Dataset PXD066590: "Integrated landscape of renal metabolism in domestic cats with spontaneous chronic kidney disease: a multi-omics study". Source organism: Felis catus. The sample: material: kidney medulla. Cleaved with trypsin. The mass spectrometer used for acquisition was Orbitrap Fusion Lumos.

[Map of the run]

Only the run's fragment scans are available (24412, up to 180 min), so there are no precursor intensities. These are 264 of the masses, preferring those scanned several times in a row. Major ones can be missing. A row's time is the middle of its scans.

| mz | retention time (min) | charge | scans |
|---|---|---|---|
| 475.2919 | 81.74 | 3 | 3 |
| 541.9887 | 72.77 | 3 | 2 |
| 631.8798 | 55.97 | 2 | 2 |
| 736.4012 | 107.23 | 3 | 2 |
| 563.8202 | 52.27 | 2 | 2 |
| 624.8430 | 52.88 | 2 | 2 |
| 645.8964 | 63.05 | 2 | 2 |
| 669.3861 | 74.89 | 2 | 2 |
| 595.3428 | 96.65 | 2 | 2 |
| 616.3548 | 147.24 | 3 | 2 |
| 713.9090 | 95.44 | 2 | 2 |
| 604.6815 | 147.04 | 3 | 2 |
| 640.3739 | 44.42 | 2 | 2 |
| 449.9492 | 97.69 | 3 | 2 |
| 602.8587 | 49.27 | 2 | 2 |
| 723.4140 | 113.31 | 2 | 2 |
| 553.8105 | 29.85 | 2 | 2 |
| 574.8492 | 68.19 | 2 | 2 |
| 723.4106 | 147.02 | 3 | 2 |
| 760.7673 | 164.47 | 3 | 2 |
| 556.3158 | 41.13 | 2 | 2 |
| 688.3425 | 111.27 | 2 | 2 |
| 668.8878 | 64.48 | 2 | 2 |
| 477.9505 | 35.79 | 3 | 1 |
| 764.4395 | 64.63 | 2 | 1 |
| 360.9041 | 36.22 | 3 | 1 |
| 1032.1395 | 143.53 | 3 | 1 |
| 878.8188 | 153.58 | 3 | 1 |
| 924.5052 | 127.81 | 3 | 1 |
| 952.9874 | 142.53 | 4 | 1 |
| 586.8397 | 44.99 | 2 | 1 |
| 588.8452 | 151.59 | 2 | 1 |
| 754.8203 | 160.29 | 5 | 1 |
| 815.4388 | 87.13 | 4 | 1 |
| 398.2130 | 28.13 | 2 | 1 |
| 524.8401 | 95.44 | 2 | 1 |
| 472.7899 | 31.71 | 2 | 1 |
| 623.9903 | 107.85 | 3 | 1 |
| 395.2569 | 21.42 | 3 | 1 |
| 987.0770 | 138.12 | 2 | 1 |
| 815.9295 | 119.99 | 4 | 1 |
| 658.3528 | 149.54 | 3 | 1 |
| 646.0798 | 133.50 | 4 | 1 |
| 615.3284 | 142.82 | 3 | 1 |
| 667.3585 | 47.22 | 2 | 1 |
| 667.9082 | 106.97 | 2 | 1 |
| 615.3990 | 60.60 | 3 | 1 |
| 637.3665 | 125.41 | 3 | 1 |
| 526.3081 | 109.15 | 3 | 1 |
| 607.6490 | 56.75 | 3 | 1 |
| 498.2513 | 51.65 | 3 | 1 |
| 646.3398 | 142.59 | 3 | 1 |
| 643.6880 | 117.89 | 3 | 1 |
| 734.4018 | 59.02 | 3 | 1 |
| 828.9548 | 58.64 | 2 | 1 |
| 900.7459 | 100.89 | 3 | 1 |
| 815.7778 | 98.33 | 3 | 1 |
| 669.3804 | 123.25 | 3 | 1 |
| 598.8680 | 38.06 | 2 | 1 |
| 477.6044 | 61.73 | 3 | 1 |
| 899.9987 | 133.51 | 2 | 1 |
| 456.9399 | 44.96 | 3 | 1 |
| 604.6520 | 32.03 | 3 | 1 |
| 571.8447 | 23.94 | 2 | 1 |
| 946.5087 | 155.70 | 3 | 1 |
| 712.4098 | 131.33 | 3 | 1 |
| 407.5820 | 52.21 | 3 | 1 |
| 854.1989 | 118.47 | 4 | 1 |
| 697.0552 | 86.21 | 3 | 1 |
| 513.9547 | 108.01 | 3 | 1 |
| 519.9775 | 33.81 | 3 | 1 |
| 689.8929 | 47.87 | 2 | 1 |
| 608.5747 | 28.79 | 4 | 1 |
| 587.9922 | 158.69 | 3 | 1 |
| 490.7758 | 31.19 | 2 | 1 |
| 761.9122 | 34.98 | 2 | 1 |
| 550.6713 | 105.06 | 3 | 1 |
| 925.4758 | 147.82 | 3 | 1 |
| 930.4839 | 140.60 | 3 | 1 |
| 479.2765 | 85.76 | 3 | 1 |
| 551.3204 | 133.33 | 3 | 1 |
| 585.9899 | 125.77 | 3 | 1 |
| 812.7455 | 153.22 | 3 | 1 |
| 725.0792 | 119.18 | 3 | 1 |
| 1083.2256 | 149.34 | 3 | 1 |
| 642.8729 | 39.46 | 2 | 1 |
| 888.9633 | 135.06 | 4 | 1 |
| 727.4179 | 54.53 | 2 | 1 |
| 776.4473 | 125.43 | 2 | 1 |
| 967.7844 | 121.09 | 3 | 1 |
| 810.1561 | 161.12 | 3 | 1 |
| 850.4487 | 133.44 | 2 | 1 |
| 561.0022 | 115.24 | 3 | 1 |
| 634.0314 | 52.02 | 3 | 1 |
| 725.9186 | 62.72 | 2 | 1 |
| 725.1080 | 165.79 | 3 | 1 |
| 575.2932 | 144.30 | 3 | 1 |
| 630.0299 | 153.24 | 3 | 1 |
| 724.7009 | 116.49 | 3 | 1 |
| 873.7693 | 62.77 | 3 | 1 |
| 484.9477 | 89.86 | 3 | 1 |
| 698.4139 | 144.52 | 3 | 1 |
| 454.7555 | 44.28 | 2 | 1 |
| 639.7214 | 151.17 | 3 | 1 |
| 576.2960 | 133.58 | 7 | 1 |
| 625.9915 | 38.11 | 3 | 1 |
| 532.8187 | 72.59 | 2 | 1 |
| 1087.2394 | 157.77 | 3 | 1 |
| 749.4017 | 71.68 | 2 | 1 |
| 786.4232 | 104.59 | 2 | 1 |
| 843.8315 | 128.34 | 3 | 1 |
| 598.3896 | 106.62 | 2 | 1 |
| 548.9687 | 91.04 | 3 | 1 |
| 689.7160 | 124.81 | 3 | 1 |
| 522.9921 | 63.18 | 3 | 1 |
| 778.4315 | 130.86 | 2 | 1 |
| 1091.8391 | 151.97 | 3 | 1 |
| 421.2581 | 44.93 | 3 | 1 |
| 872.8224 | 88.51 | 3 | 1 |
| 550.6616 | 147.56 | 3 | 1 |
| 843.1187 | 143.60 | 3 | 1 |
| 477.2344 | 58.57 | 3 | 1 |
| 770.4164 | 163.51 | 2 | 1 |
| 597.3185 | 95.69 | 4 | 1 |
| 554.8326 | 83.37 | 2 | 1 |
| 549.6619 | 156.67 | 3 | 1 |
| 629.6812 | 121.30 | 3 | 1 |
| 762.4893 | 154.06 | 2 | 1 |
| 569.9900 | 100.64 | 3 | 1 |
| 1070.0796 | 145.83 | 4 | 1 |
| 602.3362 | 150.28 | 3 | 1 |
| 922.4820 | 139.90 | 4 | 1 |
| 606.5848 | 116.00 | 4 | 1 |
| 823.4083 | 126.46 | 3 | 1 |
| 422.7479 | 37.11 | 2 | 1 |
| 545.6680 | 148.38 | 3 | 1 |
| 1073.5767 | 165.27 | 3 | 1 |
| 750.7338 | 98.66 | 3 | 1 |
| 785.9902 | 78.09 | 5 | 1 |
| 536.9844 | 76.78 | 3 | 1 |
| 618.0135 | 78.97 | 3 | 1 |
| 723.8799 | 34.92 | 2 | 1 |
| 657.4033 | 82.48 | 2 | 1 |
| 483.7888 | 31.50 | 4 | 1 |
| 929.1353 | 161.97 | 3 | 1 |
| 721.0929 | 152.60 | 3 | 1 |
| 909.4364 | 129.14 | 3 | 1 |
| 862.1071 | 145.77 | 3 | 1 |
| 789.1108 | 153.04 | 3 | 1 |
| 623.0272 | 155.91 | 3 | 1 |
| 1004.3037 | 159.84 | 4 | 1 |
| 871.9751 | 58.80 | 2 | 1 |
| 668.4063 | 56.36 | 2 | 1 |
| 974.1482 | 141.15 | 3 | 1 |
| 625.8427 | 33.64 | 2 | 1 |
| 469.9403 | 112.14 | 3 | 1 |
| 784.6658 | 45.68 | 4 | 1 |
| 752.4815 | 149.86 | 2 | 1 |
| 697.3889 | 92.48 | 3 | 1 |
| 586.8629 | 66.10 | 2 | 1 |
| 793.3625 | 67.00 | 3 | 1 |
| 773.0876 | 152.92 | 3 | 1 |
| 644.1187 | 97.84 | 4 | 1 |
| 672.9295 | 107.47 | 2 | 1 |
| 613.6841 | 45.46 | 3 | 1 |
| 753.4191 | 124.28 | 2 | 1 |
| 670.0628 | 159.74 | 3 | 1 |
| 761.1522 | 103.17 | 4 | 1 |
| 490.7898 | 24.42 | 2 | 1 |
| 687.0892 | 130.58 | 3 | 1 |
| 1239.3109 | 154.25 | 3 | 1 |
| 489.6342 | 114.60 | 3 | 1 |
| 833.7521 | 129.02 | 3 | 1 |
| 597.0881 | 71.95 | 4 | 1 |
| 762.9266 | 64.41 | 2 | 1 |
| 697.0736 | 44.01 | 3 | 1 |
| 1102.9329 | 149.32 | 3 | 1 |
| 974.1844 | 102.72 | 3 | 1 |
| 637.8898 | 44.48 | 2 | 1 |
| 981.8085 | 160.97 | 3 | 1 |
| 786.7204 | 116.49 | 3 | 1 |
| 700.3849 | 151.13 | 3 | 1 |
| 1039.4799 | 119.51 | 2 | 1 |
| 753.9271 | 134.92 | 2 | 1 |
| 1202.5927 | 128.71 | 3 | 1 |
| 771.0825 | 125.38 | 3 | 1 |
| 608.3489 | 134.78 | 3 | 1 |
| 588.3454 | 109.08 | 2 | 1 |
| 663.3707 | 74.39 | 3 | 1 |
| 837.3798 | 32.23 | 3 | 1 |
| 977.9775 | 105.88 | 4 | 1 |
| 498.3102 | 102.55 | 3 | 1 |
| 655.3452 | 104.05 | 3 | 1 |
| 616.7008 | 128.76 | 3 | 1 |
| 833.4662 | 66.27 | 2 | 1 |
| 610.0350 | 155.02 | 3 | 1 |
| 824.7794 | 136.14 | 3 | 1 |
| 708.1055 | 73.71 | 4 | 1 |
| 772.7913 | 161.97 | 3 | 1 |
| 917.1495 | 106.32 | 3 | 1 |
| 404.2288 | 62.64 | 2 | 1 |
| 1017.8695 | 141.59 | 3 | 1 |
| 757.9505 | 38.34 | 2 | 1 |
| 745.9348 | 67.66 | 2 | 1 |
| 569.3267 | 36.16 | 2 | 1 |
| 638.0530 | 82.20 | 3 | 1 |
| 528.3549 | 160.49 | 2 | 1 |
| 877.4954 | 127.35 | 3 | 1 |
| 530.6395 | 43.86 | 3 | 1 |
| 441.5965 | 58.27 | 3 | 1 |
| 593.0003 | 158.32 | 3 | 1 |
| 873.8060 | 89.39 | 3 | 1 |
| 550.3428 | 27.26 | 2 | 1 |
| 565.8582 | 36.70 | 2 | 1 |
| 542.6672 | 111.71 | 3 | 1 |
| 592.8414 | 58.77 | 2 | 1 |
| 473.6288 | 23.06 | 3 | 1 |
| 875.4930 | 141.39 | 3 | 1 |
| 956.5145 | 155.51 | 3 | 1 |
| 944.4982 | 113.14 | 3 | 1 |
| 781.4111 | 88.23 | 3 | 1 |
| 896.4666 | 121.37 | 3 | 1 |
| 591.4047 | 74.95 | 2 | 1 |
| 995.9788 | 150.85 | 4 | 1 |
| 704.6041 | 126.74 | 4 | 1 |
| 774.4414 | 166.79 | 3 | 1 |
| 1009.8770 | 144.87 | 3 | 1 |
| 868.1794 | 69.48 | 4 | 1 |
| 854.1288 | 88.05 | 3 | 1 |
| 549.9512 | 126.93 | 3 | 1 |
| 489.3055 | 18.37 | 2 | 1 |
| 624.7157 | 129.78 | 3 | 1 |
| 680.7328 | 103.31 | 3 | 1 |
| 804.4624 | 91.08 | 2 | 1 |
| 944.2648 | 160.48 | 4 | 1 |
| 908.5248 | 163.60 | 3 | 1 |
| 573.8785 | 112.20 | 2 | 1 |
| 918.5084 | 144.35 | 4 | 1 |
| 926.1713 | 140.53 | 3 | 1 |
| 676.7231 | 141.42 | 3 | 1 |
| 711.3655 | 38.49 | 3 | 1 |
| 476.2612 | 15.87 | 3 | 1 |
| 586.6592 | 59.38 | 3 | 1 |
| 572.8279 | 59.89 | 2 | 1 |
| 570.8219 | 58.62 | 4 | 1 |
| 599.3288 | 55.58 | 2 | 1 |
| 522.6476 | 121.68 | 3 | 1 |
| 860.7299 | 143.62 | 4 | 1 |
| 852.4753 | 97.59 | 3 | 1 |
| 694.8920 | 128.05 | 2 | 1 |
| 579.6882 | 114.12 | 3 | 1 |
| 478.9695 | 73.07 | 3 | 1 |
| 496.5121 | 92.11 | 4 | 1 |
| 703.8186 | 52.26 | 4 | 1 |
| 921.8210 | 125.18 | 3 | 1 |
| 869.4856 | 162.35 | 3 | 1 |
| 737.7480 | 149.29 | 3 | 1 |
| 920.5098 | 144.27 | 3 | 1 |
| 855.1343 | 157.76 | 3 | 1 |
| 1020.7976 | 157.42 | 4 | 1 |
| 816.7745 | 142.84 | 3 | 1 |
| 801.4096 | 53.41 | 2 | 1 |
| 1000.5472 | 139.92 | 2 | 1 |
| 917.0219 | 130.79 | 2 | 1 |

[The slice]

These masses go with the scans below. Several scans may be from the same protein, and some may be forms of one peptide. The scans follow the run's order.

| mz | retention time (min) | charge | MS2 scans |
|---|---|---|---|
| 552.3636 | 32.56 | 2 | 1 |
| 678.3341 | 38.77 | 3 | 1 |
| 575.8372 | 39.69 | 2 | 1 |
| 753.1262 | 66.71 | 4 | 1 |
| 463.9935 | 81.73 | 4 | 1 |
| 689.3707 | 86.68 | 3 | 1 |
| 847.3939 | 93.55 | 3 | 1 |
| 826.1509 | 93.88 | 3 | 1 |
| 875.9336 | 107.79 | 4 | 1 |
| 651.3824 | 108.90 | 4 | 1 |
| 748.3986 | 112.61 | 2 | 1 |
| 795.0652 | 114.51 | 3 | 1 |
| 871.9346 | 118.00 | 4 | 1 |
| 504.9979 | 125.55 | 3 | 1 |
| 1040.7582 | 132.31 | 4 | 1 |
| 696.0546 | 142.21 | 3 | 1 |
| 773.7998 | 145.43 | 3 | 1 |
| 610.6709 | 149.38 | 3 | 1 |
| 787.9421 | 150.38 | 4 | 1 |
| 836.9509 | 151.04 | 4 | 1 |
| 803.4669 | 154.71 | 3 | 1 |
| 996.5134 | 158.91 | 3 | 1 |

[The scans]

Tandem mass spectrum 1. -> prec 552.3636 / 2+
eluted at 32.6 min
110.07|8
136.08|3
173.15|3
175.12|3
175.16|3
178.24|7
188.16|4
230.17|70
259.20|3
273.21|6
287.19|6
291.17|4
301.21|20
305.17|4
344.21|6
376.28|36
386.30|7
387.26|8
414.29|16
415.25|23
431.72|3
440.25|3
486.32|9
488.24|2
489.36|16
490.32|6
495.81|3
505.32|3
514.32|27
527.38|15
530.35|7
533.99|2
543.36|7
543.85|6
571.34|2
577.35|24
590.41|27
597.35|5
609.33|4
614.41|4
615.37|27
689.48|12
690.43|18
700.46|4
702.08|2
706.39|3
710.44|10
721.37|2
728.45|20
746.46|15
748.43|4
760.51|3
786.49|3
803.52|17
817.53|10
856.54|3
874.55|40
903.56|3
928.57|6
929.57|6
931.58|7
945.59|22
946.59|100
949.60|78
Likeliest peptide: [TMT6plex]-GGAVTLK[TMT6plex] 99%
Peaks accounted for: 230.17 -> intact tag | 376.28 -> y1 | 615.37 -> b5 | 514.32 -> b4 | 590.41 -> y3 | 415.25 -> b3 | 728.45 -> b6 | 489.36 -> y2 | 689.48 -> y4 | 710.44 -> b6-H2O | 817.53 -> y6 | 486.32 -> a4 | 387.26 -> a3 | 543.36 -> prec-H2O²⁺ | 287.19 -> b1 | 344.21 -> b2 | 543.85 -> prec-NH3²⁺ | 597.35 -> b5-H2O | 700.46 -> a6 | 760.51 -> y5 | 259.20 -> a1

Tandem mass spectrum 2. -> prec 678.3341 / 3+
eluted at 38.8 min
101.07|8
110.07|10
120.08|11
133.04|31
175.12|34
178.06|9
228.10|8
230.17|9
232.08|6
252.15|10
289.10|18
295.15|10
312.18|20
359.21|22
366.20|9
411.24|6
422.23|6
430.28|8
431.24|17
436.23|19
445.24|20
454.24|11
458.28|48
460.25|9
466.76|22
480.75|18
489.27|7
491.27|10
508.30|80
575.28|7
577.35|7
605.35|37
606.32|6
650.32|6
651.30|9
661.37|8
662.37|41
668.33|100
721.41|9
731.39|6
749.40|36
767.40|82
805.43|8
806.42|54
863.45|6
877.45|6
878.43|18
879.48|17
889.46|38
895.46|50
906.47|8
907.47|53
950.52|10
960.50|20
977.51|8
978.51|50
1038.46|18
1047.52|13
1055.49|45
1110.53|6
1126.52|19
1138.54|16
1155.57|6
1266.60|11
Likeliest peptide: [TMT6plex]-EVFGSGTAC[Carbamidomethyl]QVC[Carbamidomethyl]PVHR 99%
Peaks accounted for: 668.33 -> y5 | 767.40 -> y6 | 508.30 -> y4 | 806.42 -> b6 | 907.47 -> b7 | 895.46 -> y7 | 978.51 -> b8 | 458.28 -> b2 | 1055.49 -> y8 | 662.37 -> b4 | 889.46 -> b7-H2O | 605.35 -> b3 | 749.40 -> b5 | 175.12 -> y1 | 133.04 -> immonium C(cam) | 359.21 -> b1 | 312.18 -> y2 | 960.50 -> b8-H2O | 1126.52 -> y9 | 878.43 -> y7-NH3 | 289.10 -> int. C[Carbamidomethyl]Q | 1038.46 -> y8-NH3 | 879.48 -> a7 | 1138.54 -> b9 | 1266.60 -> b10 | 120.08 -> immonium F | 295.15 -> y2-NH3 | 491.27 -> y4-NH3 | 950.52 -> a8 | 110.07 -> immonium H | 230.17 -> intact tag | 721.41 -> a5 | 651.30 -> y5-NH3 | 430.28 -> a2 | 101.07 -> immonium Q | 577.35 -> a3 | 411.24 -> y3 | 731.39 -> b5-H2O | 232.08 -> int. AC[Carbamidomethyl]

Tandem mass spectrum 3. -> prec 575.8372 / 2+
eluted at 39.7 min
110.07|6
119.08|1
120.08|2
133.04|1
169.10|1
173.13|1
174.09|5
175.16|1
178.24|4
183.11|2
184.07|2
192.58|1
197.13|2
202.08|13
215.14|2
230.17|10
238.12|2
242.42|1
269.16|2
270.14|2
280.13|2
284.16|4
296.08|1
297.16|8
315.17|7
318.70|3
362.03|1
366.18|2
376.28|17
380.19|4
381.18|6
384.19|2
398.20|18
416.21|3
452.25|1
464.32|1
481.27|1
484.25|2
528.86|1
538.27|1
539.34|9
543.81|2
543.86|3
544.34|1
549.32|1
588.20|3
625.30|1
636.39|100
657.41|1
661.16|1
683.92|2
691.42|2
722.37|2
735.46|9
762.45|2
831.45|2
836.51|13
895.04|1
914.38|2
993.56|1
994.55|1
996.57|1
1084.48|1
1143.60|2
Likeliest peptide: NSITVPYK[TMT6plex] 99%
Peaks accounted for: 636.39 -> y3 | 398.20 -> b4-H2O | 376.28 -> y1 | 202.08 -> b2 | 836.51 -> y5 | 230.17 -> intact tag | 735.46 -> y4 | 539.34 -> y2 | 297.16 -> b3-H2O | 315.17 -> b3 | 174.09 -> a2 | 416.21 -> b4 | 184.07 -> b2-H2O | 197.13 -> int. VP | 215.14 -> int. IT

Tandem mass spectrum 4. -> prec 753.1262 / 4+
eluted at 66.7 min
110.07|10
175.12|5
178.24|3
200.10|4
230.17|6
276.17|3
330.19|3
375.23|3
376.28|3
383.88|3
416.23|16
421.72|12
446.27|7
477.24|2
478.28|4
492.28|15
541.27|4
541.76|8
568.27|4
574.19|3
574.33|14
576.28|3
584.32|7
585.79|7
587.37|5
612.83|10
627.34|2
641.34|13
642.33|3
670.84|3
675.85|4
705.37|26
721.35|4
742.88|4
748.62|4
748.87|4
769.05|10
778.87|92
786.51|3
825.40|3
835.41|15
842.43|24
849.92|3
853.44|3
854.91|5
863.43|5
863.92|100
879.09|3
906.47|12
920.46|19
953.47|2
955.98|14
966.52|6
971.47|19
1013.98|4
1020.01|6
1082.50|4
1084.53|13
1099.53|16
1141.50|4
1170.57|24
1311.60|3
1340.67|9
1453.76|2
Likeliest peptide: [TMT6plex]-ADSRPGGLPSGGC[Carbamidomethyl]DLGIAQEHMQAVTR 99%
Peaks accounted for: 863.92 -> b16²⁺ | 778.87 -> b14²⁺ | 705.37 -> y6 | 842.43 -> y7 | 1170.57 -> y10 | 971.47 -> y8 | 920.46 -> b17²⁺ | 1099.53 -> y9 | 416.23 -> b2 | 492.28 -> b8²⁺ | 835.41 -> b15²⁺ | 574.33 -> y5 | 955.98 -> b18²⁺ | 641.34 -> b12²⁺ | 1084.53 -> b20²⁺ | 421.72 -> y7²⁺ | 612.83 -> b11²⁺ | 110.07 -> immonium H | 769.05 -> b21³⁺ | 1340.67 -> y12 | 541.76 -> y9-NH3²⁺ | 584.32 -> b10²⁺ | 585.79 -> y10²⁺ | 446.27 -> y4 | 966.52 -> b8-NH3 | 1020.01 -> b19²⁺ | 230.17 -> intact tag | 854.91 -> b16-H2O²⁺ | 175.12 -> y1 | 1013.98 -> y19²⁺ | 541.27 -> y9-H2O²⁺ | 748.62 -> prec-H2O⁴⁺ | 721.35 -> b13²⁺ | 200.10 -> int. AQ | 1082.50 -> y9-NH3 | 748.87 -> prec-NH3⁴⁺ | 574.19 -> int. PSGGC[Carbamidomethyl]D | 276.17 -> y2 | 879.09 -> b24³⁺ | 330.19 -> b4²⁺ | 375.23 -> y3 | 642.33 -> y11²⁺ | 825.40 -> y7-NH3 | 670.84 -> y12²⁺ | 853.44 -> b7-NH3 | 1453.76 -> y13 | 953.47 -> y8-H2O | 477.24 -> y8-H2O²⁺

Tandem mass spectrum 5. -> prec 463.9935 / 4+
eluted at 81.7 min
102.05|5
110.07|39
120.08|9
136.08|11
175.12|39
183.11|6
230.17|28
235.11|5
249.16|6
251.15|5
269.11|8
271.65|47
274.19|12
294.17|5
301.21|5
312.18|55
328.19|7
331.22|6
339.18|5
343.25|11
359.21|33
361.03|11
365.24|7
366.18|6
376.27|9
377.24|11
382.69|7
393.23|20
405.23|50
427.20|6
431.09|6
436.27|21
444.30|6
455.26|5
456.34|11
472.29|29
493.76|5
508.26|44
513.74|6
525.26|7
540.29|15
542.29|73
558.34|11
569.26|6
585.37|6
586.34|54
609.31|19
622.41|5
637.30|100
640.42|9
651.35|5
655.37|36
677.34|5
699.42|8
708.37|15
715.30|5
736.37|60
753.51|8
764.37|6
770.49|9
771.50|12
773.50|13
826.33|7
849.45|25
Likeliest peptide: [TMT6plex]-ELNLQDFSHLDHR 99%
Peaks accounted for: 312.18 -> y2 | 586.34 -> b3 | 175.12 -> y1 | 110.07 -> immonium H | 359.21 -> b1 | 472.29 -> b2 | 230.17 -> intact tag | 540.29 -> y4 | 558.34 -> a3 | 120.08 -> immonium F | 699.42 -> b4 | 382.69 -> y6²⁺ | 569.26 -> y9-NH3²⁺ | 513.74 -> y8²⁺ | 444.30 -> a2 | 427.20 -> y3 | 366.18 -> int. HLD | 764.37 -> y6 | 331.22 -> a1 | 294.17 -> y2-H2O | 677.34 -> y5 | 339.18 -> y5²⁺ | 102.05 -> immonium E
Probably mixed in: [TMT6plex]-YDEVLHMVR (3+), giving 274.19 -> y2 | 405.23 -> y3 | 508.26 -> b2 | 542.29 -> y4 | 637.30 -> b3 | 655.37 -> y5 | 736.37 -> b4 | 849.45 -> b5

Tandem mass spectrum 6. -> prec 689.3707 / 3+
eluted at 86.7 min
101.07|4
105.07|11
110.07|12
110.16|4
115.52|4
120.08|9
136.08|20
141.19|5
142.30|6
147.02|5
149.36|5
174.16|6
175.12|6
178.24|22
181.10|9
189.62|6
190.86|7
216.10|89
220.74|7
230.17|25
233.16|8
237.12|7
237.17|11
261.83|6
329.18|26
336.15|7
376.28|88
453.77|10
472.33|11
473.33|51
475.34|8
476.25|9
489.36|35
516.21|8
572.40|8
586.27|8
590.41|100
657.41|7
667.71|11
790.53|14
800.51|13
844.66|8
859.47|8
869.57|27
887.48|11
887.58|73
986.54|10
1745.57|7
Likeliest peptide: unidentified

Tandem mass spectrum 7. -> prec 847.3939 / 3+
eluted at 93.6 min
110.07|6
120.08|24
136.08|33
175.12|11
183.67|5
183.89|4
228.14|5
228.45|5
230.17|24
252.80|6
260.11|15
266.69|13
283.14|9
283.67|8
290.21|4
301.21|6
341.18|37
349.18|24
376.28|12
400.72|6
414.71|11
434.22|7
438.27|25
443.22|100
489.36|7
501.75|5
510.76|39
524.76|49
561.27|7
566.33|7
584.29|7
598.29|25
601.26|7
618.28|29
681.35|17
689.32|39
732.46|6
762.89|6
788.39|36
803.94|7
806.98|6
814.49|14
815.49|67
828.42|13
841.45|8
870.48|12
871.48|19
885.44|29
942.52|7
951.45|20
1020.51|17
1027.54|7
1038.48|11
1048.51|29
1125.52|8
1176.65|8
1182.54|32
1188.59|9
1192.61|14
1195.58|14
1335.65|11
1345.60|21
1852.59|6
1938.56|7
Likeliest peptide: [TMT6plex]-AHQDFGYFYGSSYVAGPDSSR 99%
Peaks accounted for: 443.22 -> b6²⁺ | 524.76 -> b7²⁺ | 689.32 -> y7 | 341.18 -> b4²⁺ | 788.39 -> y8 | 136.08 -> immonium Y | 1182.54 -> y12 | 885.44 -> b6 | 618.28 -> y6 | 1048.51 -> b7 | 438.27 -> b2 | 598.29 -> b8²⁺ | 120.08 -> immonium F | 349.18 -> y3 | 230.17 -> intact tag | 1345.60 -> y13 | 951.45 -> y9 | 1020.51 -> a7 | 681.35 -> b4 | 1195.58 -> b8 | 828.42 -> b5 | 414.71 -> b5²⁺ | 1038.48 -> y10 | 175.12 -> y1 | 283.67 -> b3²⁺ | 1125.52 -> y11 | 561.27 -> y5 | 601.26 -> y6-NH3 | 566.33 -> b3 | 434.22 -> b6-H2O²⁺ | 301.21 -> b1 | 110.07 -> immonium H | 228.14 -> int. VAG

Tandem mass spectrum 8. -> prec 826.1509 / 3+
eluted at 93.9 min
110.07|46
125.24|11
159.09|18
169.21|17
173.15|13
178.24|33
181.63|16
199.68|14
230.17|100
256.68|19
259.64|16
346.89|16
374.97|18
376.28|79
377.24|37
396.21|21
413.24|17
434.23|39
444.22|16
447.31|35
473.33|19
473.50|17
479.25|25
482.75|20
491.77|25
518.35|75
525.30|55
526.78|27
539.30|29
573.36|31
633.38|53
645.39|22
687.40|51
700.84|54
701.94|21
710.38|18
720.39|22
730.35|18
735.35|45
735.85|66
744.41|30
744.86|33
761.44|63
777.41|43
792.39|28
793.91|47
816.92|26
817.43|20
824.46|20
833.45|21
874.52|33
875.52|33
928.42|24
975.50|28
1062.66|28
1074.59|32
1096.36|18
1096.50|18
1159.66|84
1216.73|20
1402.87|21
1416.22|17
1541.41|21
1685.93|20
Likeliest peptide: [TMT6plex]-VGGNYGPTVLVQEEAK[TMT6plex]K[TMT6plex] 90%
Peaks accounted for: 230.17 -> intact tag | 376.28 -> y1 | 777.41 -> b6 | 1074.59 -> b9 | 1062.66 -> y5 | 975.50 -> b8 | 645.39 -> y7²⁺ | 720.39 -> b5 | 701.94 -> y8²⁺ | 1402.87 -> y8

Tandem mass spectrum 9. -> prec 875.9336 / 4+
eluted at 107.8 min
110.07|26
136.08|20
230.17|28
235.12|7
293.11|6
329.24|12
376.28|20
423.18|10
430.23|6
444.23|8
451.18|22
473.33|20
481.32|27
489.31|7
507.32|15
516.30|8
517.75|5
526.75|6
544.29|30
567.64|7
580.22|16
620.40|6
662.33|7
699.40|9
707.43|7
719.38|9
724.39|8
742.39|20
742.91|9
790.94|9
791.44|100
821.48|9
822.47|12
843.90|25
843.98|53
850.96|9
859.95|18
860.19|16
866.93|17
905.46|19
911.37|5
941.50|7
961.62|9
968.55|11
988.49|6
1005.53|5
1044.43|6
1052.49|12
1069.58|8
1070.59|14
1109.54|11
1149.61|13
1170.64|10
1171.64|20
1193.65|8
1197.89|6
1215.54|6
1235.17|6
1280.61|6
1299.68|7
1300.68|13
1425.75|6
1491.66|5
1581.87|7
Likeliest peptide: [TMT6plex]-DAGAPTYM[Oxidation]YEFQYHPSFSSDMK[TMT6plex]PK[TMT6plex] 99%
Peaks accounted for: 791.44 -> y10²⁺ | 544.29 -> b4 | 230.17 -> intact tag | 481.32 -> y4²⁺ | 110.07 -> immonium H | 742.39 -> b6 | 136.08 -> immonium Y | 473.33 -> y2 | 376.28 -> y1 | 905.46 -> b7 | 1052.49 -> b8 | 699.40 -> y8²⁺ | 742.91 -> y9²⁺ | 850.96 -> y11-H2O²⁺ | 961.62 -> y4 | 516.30 -> a4 | 724.39 -> b6-H2O | 941.50 -> y12²⁺ | 1581.87 -> y10 | 489.31 -> int. MK[TMT6plex] | 235.12 -> int. HP | 988.49 -> b8-CH4SO | 1280.61 -> b10-CH4SO | 1215.54 -> b9 | 293.11 -> int. YE | 1491.66 -> b11 | 1005.53 -> y13²⁺

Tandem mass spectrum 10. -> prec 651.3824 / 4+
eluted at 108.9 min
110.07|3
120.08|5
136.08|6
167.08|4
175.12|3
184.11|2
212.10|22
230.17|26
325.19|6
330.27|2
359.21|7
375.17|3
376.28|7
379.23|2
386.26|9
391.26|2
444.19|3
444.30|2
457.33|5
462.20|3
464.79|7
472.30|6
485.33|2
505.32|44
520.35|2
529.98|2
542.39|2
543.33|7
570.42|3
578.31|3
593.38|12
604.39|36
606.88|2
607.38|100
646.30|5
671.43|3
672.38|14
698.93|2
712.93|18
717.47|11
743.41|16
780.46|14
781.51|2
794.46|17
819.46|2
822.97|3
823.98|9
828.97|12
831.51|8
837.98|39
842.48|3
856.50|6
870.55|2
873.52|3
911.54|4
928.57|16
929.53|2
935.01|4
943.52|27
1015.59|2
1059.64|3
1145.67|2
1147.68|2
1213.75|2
Likeliest peptide: [TMT6plex]-ELAEAIK[TMT6plex]PNYSPNIVK[TMT6plex]E 99%
Peaks accounted for: 607.38 -> b7²⁺ | 505.32 -> y2 | 837.98 -> b11²⁺ | 604.39 -> y3 | 943.52 -> b13²⁺ | 230.17 -> intact tag | 212.10 -> int. PN | 712.93 -> b9²⁺ | 794.46 -> b10²⁺ | 928.57 -> y6 | 743.41 -> b5 | 672.38 -> b4 | 828.97 -> b11-H2O²⁺ | 717.47 -> y4 | 831.51 -> y5 | 464.79 -> y6²⁺ | 543.33 -> b3 | 359.21 -> b1 | 472.30 -> b2 | 856.50 -> b6 | 325.19 -> int. PNI | 136.08 -> immonium Y | 457.33 -> int. VK[TMT6plex] | 911.54 -> y6-NH3 | 935.01 -> b13-NH3²⁺ | 462.20 -> int. PNYS | 375.17 -> int. PNY | 671.43 -> int. EAIK[TMT6plex] | 570.42 -> int. IVK[TMT6plex] | 1015.59 -> y7 | 444.30 -> a2 | 184.11 -> int. PN-CO | 542.39 -> int. AIK[TMT6plex] | 781.51 -> int. PNIVK[TMT6plex] | 1213.75 -> b7

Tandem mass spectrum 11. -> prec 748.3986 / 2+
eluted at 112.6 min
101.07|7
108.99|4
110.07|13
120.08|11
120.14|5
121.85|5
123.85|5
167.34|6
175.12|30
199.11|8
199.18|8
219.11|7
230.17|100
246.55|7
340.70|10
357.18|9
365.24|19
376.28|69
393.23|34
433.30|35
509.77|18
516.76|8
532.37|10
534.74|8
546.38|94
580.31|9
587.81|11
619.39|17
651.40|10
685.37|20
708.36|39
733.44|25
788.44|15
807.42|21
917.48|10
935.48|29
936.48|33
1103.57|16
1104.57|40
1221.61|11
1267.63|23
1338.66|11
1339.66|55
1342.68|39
Likeliest peptide: [TMT6plex]-YWEVQPAAFR 99%
Peaks accounted for: 230.17 -> intact tag | 708.36 -> b3 | 393.23 -> b1 | 936.48 -> b5 M+1 | 175.12 -> y1 | 935.48 -> b5 | 807.42 -> b4 | 365.24 -> a1 | 1103.57 -> b7 | 788.44 -> y7 | 120.08 -> immonium F | 917.48 -> y8 | 357.18 -> int. EVQ | 101.07 -> immonium Q

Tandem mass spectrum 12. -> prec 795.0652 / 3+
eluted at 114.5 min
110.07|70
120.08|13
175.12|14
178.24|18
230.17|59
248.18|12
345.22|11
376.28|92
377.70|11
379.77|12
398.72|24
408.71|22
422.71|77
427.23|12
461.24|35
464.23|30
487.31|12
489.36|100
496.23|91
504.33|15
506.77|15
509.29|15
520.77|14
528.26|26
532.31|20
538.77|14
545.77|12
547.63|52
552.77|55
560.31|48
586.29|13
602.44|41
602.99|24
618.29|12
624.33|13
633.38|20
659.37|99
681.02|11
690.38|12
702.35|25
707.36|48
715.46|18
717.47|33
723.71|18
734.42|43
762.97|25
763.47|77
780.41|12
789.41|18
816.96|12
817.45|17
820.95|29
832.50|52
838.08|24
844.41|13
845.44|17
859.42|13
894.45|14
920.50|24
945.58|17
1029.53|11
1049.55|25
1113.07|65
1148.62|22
Likeliest peptide: [TMT6plex]-NFTDHM[Oxidation]LMVEWTEQK[TMT6plex] 99%
Peaks accounted for: 376.28 -> y1 | 496.23 -> b6²⁺ | 422.71 -> b5²⁺ | 110.07 -> immonium H | 230.17 -> intact tag | 552.77 -> b7²⁺ | 707.36 -> b4 | 734.42 -> y4 | 1049.55 -> y6 | 920.50 -> y5 | 1148.62 -> y7 | 633.38 -> y3 | 504.33 -> y2 | 844.41 -> b5 | 120.08 -> immonium F | 487.31 -> y2-NH3 | 618.29 -> b8²⁺

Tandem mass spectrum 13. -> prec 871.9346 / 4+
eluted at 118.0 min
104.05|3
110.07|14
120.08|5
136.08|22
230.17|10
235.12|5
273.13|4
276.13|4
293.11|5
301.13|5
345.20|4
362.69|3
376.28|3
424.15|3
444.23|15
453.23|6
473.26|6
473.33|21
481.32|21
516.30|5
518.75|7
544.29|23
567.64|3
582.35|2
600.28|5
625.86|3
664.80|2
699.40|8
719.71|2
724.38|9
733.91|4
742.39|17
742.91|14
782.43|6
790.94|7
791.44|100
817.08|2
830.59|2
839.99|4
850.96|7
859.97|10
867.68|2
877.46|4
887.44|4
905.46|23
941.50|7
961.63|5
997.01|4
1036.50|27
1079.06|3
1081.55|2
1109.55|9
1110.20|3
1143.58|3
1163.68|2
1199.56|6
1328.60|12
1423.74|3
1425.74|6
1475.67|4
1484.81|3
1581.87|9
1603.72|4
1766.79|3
Compared with scan 9, the neutral mass is about 16.00 Da lighter. Recurring here: scan 9's y2, y4, y4²⁺, y8²⁺, y9²⁺, y10, y10²⁺ and y12²⁺. Moved by the same mass: scan 9's b8 to 1036.50, b9 to 1199.56, b11 to 1475.67.
Likeliest peptide: [TMT6plex]-DAGAPTYMYEFQYHPSFSSDMK[TMT6plex]PK[TMT6plex] 99%
Peaks accounted for: 791.44 -> y10²⁺ | 1036.50 -> b8 | 905.46 -> b7 | 544.29 -> b4 | 136.08 -> immonium Y | 473.33 -> y2 | 481.32 -> y4²⁺ | 742.39 -> b6 | 742.91 -> y9²⁺ | 110.07 -> immonium H | 1328.60 -> b10 | 230.17 -> intact tag | 859.97 -> y11²⁺ | 724.38 -> b6-H2O | 1581.87 -> y10 | 699.40 -> y8²⁺ | 941.50 -> y12²⁺ | 850.96 -> y11-H2O²⁺ | 473.26 -> b3 | 782.43 -> y10-H2O²⁺ | 1199.56 -> b9 | 235.12 -> int. HP | 516.30 -> a4 | 961.63 -> y4 | 301.13 -> int. YH | 120.08 -> immonium F | 293.11 -> int. YE | 276.13 -> int. FQ | 733.91 -> y9-H2O²⁺ | 877.46 -> a7 | 1603.72 -> b12 | 1475.67 -> b11 | 273.13 -> int. YH-CO | 345.20 -> b1 | 887.44 -> b7-H2O | 997.01 -> y13-NH3²⁺ | 104.05 -> immonium M | 625.86 -> y7²⁺ | 1143.58 -> y15²⁺ | 424.15 -> int. MYE | 1079.06 -> y14²⁺ | 376.28 -> y1 | 1484.81 -> y9 | 1766.79 -> b13 | 830.59 -> y3 | 719.71 -> y14³⁺ | 817.08 -> y16³⁺ | 1163.68 -> y6 | 582.35 -> y6²⁺ | 867.68 -> prec-NH3⁴⁺

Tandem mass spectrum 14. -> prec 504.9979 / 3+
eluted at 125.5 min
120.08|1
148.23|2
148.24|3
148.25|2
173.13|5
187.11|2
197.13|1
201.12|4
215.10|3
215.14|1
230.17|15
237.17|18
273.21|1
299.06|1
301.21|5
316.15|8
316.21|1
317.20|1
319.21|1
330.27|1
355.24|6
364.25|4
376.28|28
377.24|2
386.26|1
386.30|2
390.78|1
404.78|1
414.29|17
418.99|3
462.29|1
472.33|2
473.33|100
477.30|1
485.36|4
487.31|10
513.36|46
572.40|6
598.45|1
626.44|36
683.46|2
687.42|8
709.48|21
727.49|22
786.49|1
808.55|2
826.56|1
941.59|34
Likeliest peptide: [TMT6plex]-ALVITVDVPK[TMT6plex] 99%
Peaks accounted for: 473.33 -> y2 | 513.36 -> b3 | 626.44 -> b4 | 941.59 -> b7 | 376.28 -> y1 | 727.49 -> b5 | 709.48 -> b5-H2O | 237.17 -> y2²⁺ | 414.29 -> b2 | 230.17 -> intact tag | 316.15 -> int. TVD | 687.42 -> y4 | 572.40 -> y3 | 173.13 -> int. TV-CO | 301.21 -> b1 | 485.36 -> a3 | 201.12 -> int. TV | 215.10 -> int. VD | 187.11 -> int. VD-CO | 808.55 -> b6-H2O | 386.30 -> a2 | 826.56 -> b6 | 598.45 -> a4 | 215.14 -> int. IT | 273.21 -> a1 | 786.49 -> y5 | 197.13 -> int. VP

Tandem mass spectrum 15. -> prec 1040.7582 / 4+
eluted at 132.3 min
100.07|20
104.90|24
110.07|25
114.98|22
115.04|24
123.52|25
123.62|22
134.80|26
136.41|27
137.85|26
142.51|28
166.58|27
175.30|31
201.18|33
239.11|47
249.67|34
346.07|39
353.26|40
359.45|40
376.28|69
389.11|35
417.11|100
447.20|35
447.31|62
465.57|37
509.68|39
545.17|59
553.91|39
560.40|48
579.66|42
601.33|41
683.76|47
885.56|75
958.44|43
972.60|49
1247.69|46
Likeliest peptide: unidentified

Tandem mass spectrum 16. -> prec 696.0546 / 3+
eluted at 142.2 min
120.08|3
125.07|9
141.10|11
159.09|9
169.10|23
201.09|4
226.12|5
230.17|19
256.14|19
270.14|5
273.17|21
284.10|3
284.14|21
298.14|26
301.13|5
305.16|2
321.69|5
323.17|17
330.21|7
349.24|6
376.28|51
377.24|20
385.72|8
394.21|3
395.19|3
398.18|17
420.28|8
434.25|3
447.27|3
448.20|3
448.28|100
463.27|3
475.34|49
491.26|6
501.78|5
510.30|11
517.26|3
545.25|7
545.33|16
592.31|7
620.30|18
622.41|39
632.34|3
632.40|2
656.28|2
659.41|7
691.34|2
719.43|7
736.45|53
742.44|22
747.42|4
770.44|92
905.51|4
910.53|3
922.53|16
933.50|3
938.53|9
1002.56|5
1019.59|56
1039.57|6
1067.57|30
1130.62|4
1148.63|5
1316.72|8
Likeliest peptide: [TMT6plex]-FAPPQPAEPWNFVK[TMT6plex] 99%
Peaks accounted for: 448.28 -> b2 | 770.44 -> b5 | 1019.59 -> y6 | 736.45 -> y4 | 376.28 -> y1 | 475.34 -> y2 | 622.41 -> y3 | 1067.57 -> b8 | 298.14 -> int. PAE | 169.10 -> int. AP | 742.44 -> a5 | 284.14 -> int. PW | 377.24 -> b1 | 230.17 -> intact tag | 256.14 -> int. PW-CO | 620.30 -> int. PPQPAE | 323.17 -> int. PPQ | 398.18 -> int. PWN | 922.53 -> y5 | 545.33 -> b3 | 141.10 -> int. AP-CO | 510.30 -> y6²⁺ | 159.09 -> immonium W | 938.53 -> b7 | 420.28 -> a2 | 1316.72 -> y9 | 719.43 -> y4-NH3 | 545.25 -> int. PWNF | 1039.57 -> a8 | 349.24 -> a1 | 491.26 -> int. PPQPA | 1148.63 -> y7 | 226.12 -> int. PQ | 301.13 -> int. WN | 501.78 -> y6-NH3²⁺ | 1002.56 -> y6-NH3 | 1130.62 -> y7-H2O | 201.09 -> int. AE | 905.51 -> y5-NH3 | 910.53 -> a7 | 394.21 -> int. APPQ | 448.20 -> int. WNF | 395.19 -> int. PAEP | 120.08 -> immonium F

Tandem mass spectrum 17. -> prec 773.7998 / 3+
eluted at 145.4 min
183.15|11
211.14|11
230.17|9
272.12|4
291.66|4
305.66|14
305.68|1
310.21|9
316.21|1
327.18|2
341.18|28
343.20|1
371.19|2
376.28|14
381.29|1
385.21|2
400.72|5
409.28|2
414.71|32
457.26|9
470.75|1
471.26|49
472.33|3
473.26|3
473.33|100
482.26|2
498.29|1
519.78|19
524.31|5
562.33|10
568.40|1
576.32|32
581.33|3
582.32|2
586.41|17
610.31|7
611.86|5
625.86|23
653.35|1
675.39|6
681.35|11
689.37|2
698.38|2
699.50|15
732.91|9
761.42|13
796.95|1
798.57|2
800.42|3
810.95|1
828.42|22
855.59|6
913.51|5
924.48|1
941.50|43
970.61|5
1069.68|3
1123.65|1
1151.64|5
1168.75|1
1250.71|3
Likeliest peptide: [TMT6plex]-ENHAFLPIVVDGVLLPK[TMT6plex] 99%
Peaks accounted for: 473.33 -> y2 | 471.26 -> b6²⁺ | 941.50 -> b6 | 414.71 -> b5²⁺ | 576.32 -> b8²⁺ | 341.18 -> b4²⁺ | 625.86 -> b9²⁺ | 828.42 -> b5 | 519.78 -> b7²⁺ | 586.41 -> y3 | 699.50 -> y4 | 305.66 -> b3²⁺ | 376.28 -> y1 | 761.42 -> b12²⁺ | 211.14 -> int. LP | 681.35 -> b4 | 183.15 -> int. LP-CO | 230.17 -> intact tag | 310.21 -> int. PIV | 732.91 -> b11²⁺ | 610.31 -> b3 | 675.39 -> b10²⁺ | 855.59 -> y6 | 970.61 -> y7 | 913.51 -> a6 | 1151.64 -> b8 | 524.31 -> int. PIVVD | 272.12 -> int. VDG | 473.26 -> b2 | 1069.68 -> y8 | 1250.71 -> b9 | 581.33 -> int. PIVVDG | 800.42 -> a5 | 798.57 -> y5 | 582.32 -> a3 | 371.19 -> int. VVDG | 385.21 -> int. DGVL | 409.28 -> int. PIVV | 810.95 -> b13²⁺ | 568.40 -> y3-H2O | 924.48 -> b6-NH3 | 653.35 -> a4 | 1168.75 -> y9 | 1123.65 -> a8

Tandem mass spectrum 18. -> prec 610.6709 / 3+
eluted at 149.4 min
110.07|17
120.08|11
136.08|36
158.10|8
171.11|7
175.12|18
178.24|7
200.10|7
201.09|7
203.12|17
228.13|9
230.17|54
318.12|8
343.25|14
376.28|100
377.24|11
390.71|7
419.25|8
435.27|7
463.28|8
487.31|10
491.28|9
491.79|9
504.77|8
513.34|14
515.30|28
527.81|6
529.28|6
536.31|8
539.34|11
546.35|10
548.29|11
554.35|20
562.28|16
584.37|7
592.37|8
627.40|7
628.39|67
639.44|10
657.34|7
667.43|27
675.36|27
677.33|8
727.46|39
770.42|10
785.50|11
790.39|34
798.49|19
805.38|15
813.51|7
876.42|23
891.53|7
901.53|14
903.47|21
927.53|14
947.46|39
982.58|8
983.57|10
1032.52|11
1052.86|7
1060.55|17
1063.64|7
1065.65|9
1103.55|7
Likeliest peptide: [TMT6plex]-DGLLVAELDLNLC[Carbamidomethyl]R 99%
Peaks accounted for: 628.39 -> b4 | 230.17 -> intact tag | 727.46 -> b5 | 790.39 -> y6 | 515.30 -> b3 | 675.36 -> y5 | 903.47 -> y7 | 798.49 -> b6 | 175.12 -> y1 | 562.28 -> y4 | 927.53 -> b7 | 1032.52 -> y8 | 487.31 -> a3 | 318.12 -> y2-NH3 | 1103.55 -> y9

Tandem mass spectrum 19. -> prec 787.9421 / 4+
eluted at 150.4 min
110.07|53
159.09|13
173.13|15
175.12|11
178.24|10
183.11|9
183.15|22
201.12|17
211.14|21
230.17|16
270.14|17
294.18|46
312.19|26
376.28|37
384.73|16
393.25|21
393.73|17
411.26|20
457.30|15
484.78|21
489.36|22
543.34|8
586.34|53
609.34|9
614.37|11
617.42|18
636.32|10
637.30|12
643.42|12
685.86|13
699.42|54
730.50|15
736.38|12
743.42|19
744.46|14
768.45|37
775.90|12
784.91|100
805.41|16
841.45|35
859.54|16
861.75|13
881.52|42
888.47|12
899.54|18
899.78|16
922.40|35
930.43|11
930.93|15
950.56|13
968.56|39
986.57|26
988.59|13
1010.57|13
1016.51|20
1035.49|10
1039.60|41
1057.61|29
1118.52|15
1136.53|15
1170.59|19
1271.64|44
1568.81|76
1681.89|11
Likeliest peptide: [TMT6plex]-VQELSLSAPLTVLPTVTC[Carbamidomethyl]EHTIEILR 99%
Peaks accounted for: 784.91 -> y13²⁺ | 1568.81 -> y13 | 699.42 -> b4 | 110.07 -> immonium H | 586.34 -> b3 | 294.18 -> int. PLT-H2O | 1271.64 -> y10 | 881.52 -> y7 | 1039.60 -> b8-H2O | 968.56 -> b7-H2O | 768.45 -> b5-H2O | 841.45 -> y14²⁺ | 1057.61 -> b8 | 312.19 -> int. PLT | 986.57 -> b7 | 183.15 -> int. PL-CO | 211.14 -> int. PL | 411.26 -> int. PLTV | 1170.59 -> y9 | 899.54 -> b6 | 201.12 -> int. LS | 230.17 -> intact tag | 173.13 -> int. LS-CO | 457.30 -> b2 | 744.46 -> y6 | 1010.57 -> y8 | 685.86 -> y11²⁺ | 775.90 -> y13-H2O²⁺ | 736.38 -> y12²⁺ | 643.42 -> y5 | 175.12 -> y1 | 1681.89 -> y14 | 636.32 -> y10²⁺ | 183.11 -> int. LS-H2O

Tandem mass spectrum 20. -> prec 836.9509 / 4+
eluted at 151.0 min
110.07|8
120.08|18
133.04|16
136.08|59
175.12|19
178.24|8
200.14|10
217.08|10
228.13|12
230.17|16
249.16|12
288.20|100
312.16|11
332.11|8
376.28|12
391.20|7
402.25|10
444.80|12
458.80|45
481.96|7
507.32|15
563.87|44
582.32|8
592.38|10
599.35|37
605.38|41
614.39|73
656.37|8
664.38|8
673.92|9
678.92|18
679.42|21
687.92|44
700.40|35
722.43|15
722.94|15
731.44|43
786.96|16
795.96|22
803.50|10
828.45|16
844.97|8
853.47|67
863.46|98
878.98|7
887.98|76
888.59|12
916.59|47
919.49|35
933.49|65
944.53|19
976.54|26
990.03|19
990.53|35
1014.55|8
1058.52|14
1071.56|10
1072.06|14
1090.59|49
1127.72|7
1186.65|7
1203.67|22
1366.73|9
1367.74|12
Likeliest peptide: [TMT6plex]-K[TMT6plex]ESIPLTFSEDC[Carbamidomethyl]LYLNIYTPVDLR 99%
Peaks accounted for: 288.20 -> y2 | 863.46 -> y7 | 614.39 -> b7²⁺ | 853.47 -> b11²⁺ | 933.49 -> b12²⁺ | 136.08 -> immonium Y | 1090.59 -> y9 | 916.59 -> b4 | 458.80 -> b4²⁺ | 563.87 -> b6²⁺ | 687.92 -> b8²⁺ | 731.44 -> b9²⁺ | 605.38 -> b7-H2O²⁺ | 599.35 -> y5 | 700.40 -> y6 | 990.53 -> b13²⁺ M+1 | 976.54 -> y8 | 1203.67 -> y10 | 795.96 -> b10²⁺ | 679.42 -> b8-H2O²⁺ M+1 | 990.03 -> b13²⁺ | 175.12 -> y1 | 120.08 -> immonium F | 678.92 -> b8-H2O²⁺ | 230.17 -> intact tag | 133.04 -> immonium C(cam) | 786.96 -> b10-H2O²⁺ | 722.94 -> b9-H2O²⁺ M+1 | 507.32 -> b5²⁺ | 722.43 -> b9-H2O²⁺ | 1072.06 -> b14²⁺ M+1 | 888.59 -> a4 | 228.13 -> int. LN | 1367.74 -> y11 M+1 | 312.16 -> int. PVD | 402.25 -> b3²⁺ | 200.14 -> int. LN-CO | 803.50 -> b3 | 217.08 -> int. ES | 1071.56 -> b14²⁺ | 1366.73 -> y11 | 332.11 -> int. SED | 582.32 -> y5-NH3 | 391.20 -> int. YLN | 1186.65 -> y10-NH3

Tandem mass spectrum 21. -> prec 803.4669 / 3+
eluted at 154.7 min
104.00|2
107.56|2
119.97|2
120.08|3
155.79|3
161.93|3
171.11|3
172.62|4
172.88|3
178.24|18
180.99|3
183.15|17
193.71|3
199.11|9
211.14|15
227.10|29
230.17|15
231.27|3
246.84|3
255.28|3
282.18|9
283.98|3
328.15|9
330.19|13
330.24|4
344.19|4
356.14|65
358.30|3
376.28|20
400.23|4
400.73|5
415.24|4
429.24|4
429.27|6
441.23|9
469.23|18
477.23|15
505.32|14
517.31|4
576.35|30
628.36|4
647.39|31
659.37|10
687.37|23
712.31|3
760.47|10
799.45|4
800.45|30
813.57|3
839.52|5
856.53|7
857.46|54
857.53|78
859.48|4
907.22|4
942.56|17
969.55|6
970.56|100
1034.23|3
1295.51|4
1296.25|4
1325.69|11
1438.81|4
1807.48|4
Likeliest peptide: [TMT6plex]-SC[Carbamidomethyl]PIIGIPEELIPLAAEK[TMT6plex] 99%
Peaks accounted for: 970.56 -> b7 | 857.53 -> y6 | 356.14 -> int. PEE | 647.39 -> y4 | 576.35 -> y3 | 800.45 -> b5 | 227.10 -> int. PE | 687.37 -> b4 | 376.28 -> y1 | 469.23 -> int. IPEE | 183.15 -> int. PI-CO | 942.56 -> a7 | 230.17 -> intact tag | 211.14 -> int. PI | 477.23 -> b2 | 505.32 -> y2 | 1325.69 -> b10 | 659.37 -> a4 | 760.47 -> y5 | 199.11 -> int. PE-CO | 282.18 -> int. PLA | 429.27 -> y6²⁺ | 839.52 -> y6-H2O | 171.11 -> int. IG

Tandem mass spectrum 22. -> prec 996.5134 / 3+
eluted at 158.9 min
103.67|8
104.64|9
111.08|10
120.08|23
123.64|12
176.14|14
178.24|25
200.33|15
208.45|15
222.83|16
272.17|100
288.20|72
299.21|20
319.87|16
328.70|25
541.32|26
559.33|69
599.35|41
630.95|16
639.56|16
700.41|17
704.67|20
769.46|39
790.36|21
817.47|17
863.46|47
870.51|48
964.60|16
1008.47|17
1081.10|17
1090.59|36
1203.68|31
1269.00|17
Against scan 20, the neutral mass is about 357.26 Da lighter. Shared peaks include scan 20's y2, y5, y6, y7, y9 and y10. Shifted by that mass: scan 20's b4 to 559.33 (b3 here).
Likeliest peptide: [TMT6plex]-ESIPLTFSEDC[Carbamidomethyl]LYLNIYTPVDLR 90%
Peaks accounted for: 288.20 -> y2 | 559.33 -> b3 | 870.51 -> b6 | 863.46 -> y7 | 599.35 -> y5 | 769.46 -> b5 | 1090.59 -> y9 | 1203.68 -> y10 | 541.32 -> b3-H2O | 120.08 -> immonium F | 700.41 -> y6

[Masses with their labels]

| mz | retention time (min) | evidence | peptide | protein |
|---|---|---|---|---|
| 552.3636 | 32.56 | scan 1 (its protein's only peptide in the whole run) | [TMT6plex]-GGAVTLK[TMT6plex] | NDRG2 (rests on one peptide) |
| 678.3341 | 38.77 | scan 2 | [TMT6plex]-EVFGSGTAC[Carbamidomethyl]QVC[Carbamidomethyl]PVHR | BCAT2 |
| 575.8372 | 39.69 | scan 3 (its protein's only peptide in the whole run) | NSITVPYK[TMT6plex] | PURA (rests on one peptide) |
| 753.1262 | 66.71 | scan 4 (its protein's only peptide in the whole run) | [TMT6plex]-ADSRPGGLPSGGC[Carbamidomethyl]DLGIAQEHMQAVTR | ATP6V1B1 (rests on one peptide) |
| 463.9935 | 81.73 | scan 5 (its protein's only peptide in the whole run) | [TMT6plex]-ELNLQDFSHLDHR | CARMIL1 (rests on one peptide) |
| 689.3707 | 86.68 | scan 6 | unknown | - |
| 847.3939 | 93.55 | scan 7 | [TMT6plex]-AHQDFGYFYGSSYVAGPDSSR | UPB1 |
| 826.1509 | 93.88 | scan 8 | [TMT6plex]-VGGNYGPTVLVQEEAK[TMT6plex]K[TMT6plex] | BCAT2 |
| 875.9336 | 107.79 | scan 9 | [TMT6plex]-DAGAPTYM[Oxidation]YEFQYHPSFSSDMK[TMT6plex]PK[TMT6plex] | CES-K1 |
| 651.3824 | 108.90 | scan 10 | [TMT6plex]-ELAEAIK[TMT6plex]PNYSPNIVK[TMT6plex]E | UPB1 |
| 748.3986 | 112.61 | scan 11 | [TMT6plex]-YWEVQPAAFR | ASPN |
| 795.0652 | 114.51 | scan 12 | [TMT6plex]-NFTDHM[Oxidation]LMVEWTEQK[TMT6plex] | BCAT2 |
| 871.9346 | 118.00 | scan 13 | [TMT6plex]-DAGAPTYMYEFQYHPSFSSDMK[TMT6plex]PK[TMT6plex] | CES-K1 |
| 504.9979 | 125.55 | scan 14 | [TMT6plex]-ALVITVDVPK[TMT6plex] | HAO2 |
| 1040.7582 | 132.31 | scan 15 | unknown | - |
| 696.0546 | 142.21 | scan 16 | [TMT6plex]-FAPPQPAEPWNFVK[TMT6plex] | CES-K1 |
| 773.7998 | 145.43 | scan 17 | [TMT6plex]-ENHAFLPIVVDGVLLPK[TMT6plex] | CES-K1 |
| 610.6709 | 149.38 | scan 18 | [TMT6plex]-DGLLVAELDLNLC[Carbamidomethyl]R | UPB1 |
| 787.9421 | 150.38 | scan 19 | [TMT6plex]-VQELSLSAPLTVLPTVTC[Carbamidomethyl]EHTIEILR | CBS |
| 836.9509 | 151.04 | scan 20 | [TMT6plex]-K[TMT6plex]ESIPLTFSEDC[Carbamidomethyl]LYLNIYTPVDLR | CES-K1 |
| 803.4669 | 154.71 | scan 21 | [TMT6plex]-SC[Carbamidomethyl]PIIGIPEELIPLAAEK[TMT6plex] | CES-K1 |
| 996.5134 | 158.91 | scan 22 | [TMT6plex]-ESIPLTFSEDC[Carbamidomethyl]LYLNIYTPVDLR | CES-K1 |

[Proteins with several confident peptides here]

- Scans 2, 8 and 12: 3 peptides of Branched-chain-amino-acid aminotransferase (BCAT2, A0ABI8AA92). These scans cover residues 79-93, 250-266 and 354-369 of its 412 residues.
- Scans 7, 10 and 18: 3 peptides of CN hydrolase domain-containing protein (UPB1, A0ABI8A9B9). These scans cover residues 306-326, 335-348 and 368-384 of its 384 residues.
- Scans 9, 13, 16, 17, 20, 21 and 22: 6 peptides of Carboxylic ester hydrolase (CES-K1, Q766D7). These scans cover residues 66-79, 106-129, 314-330, 384-401 and 438-461 of its 566 residues.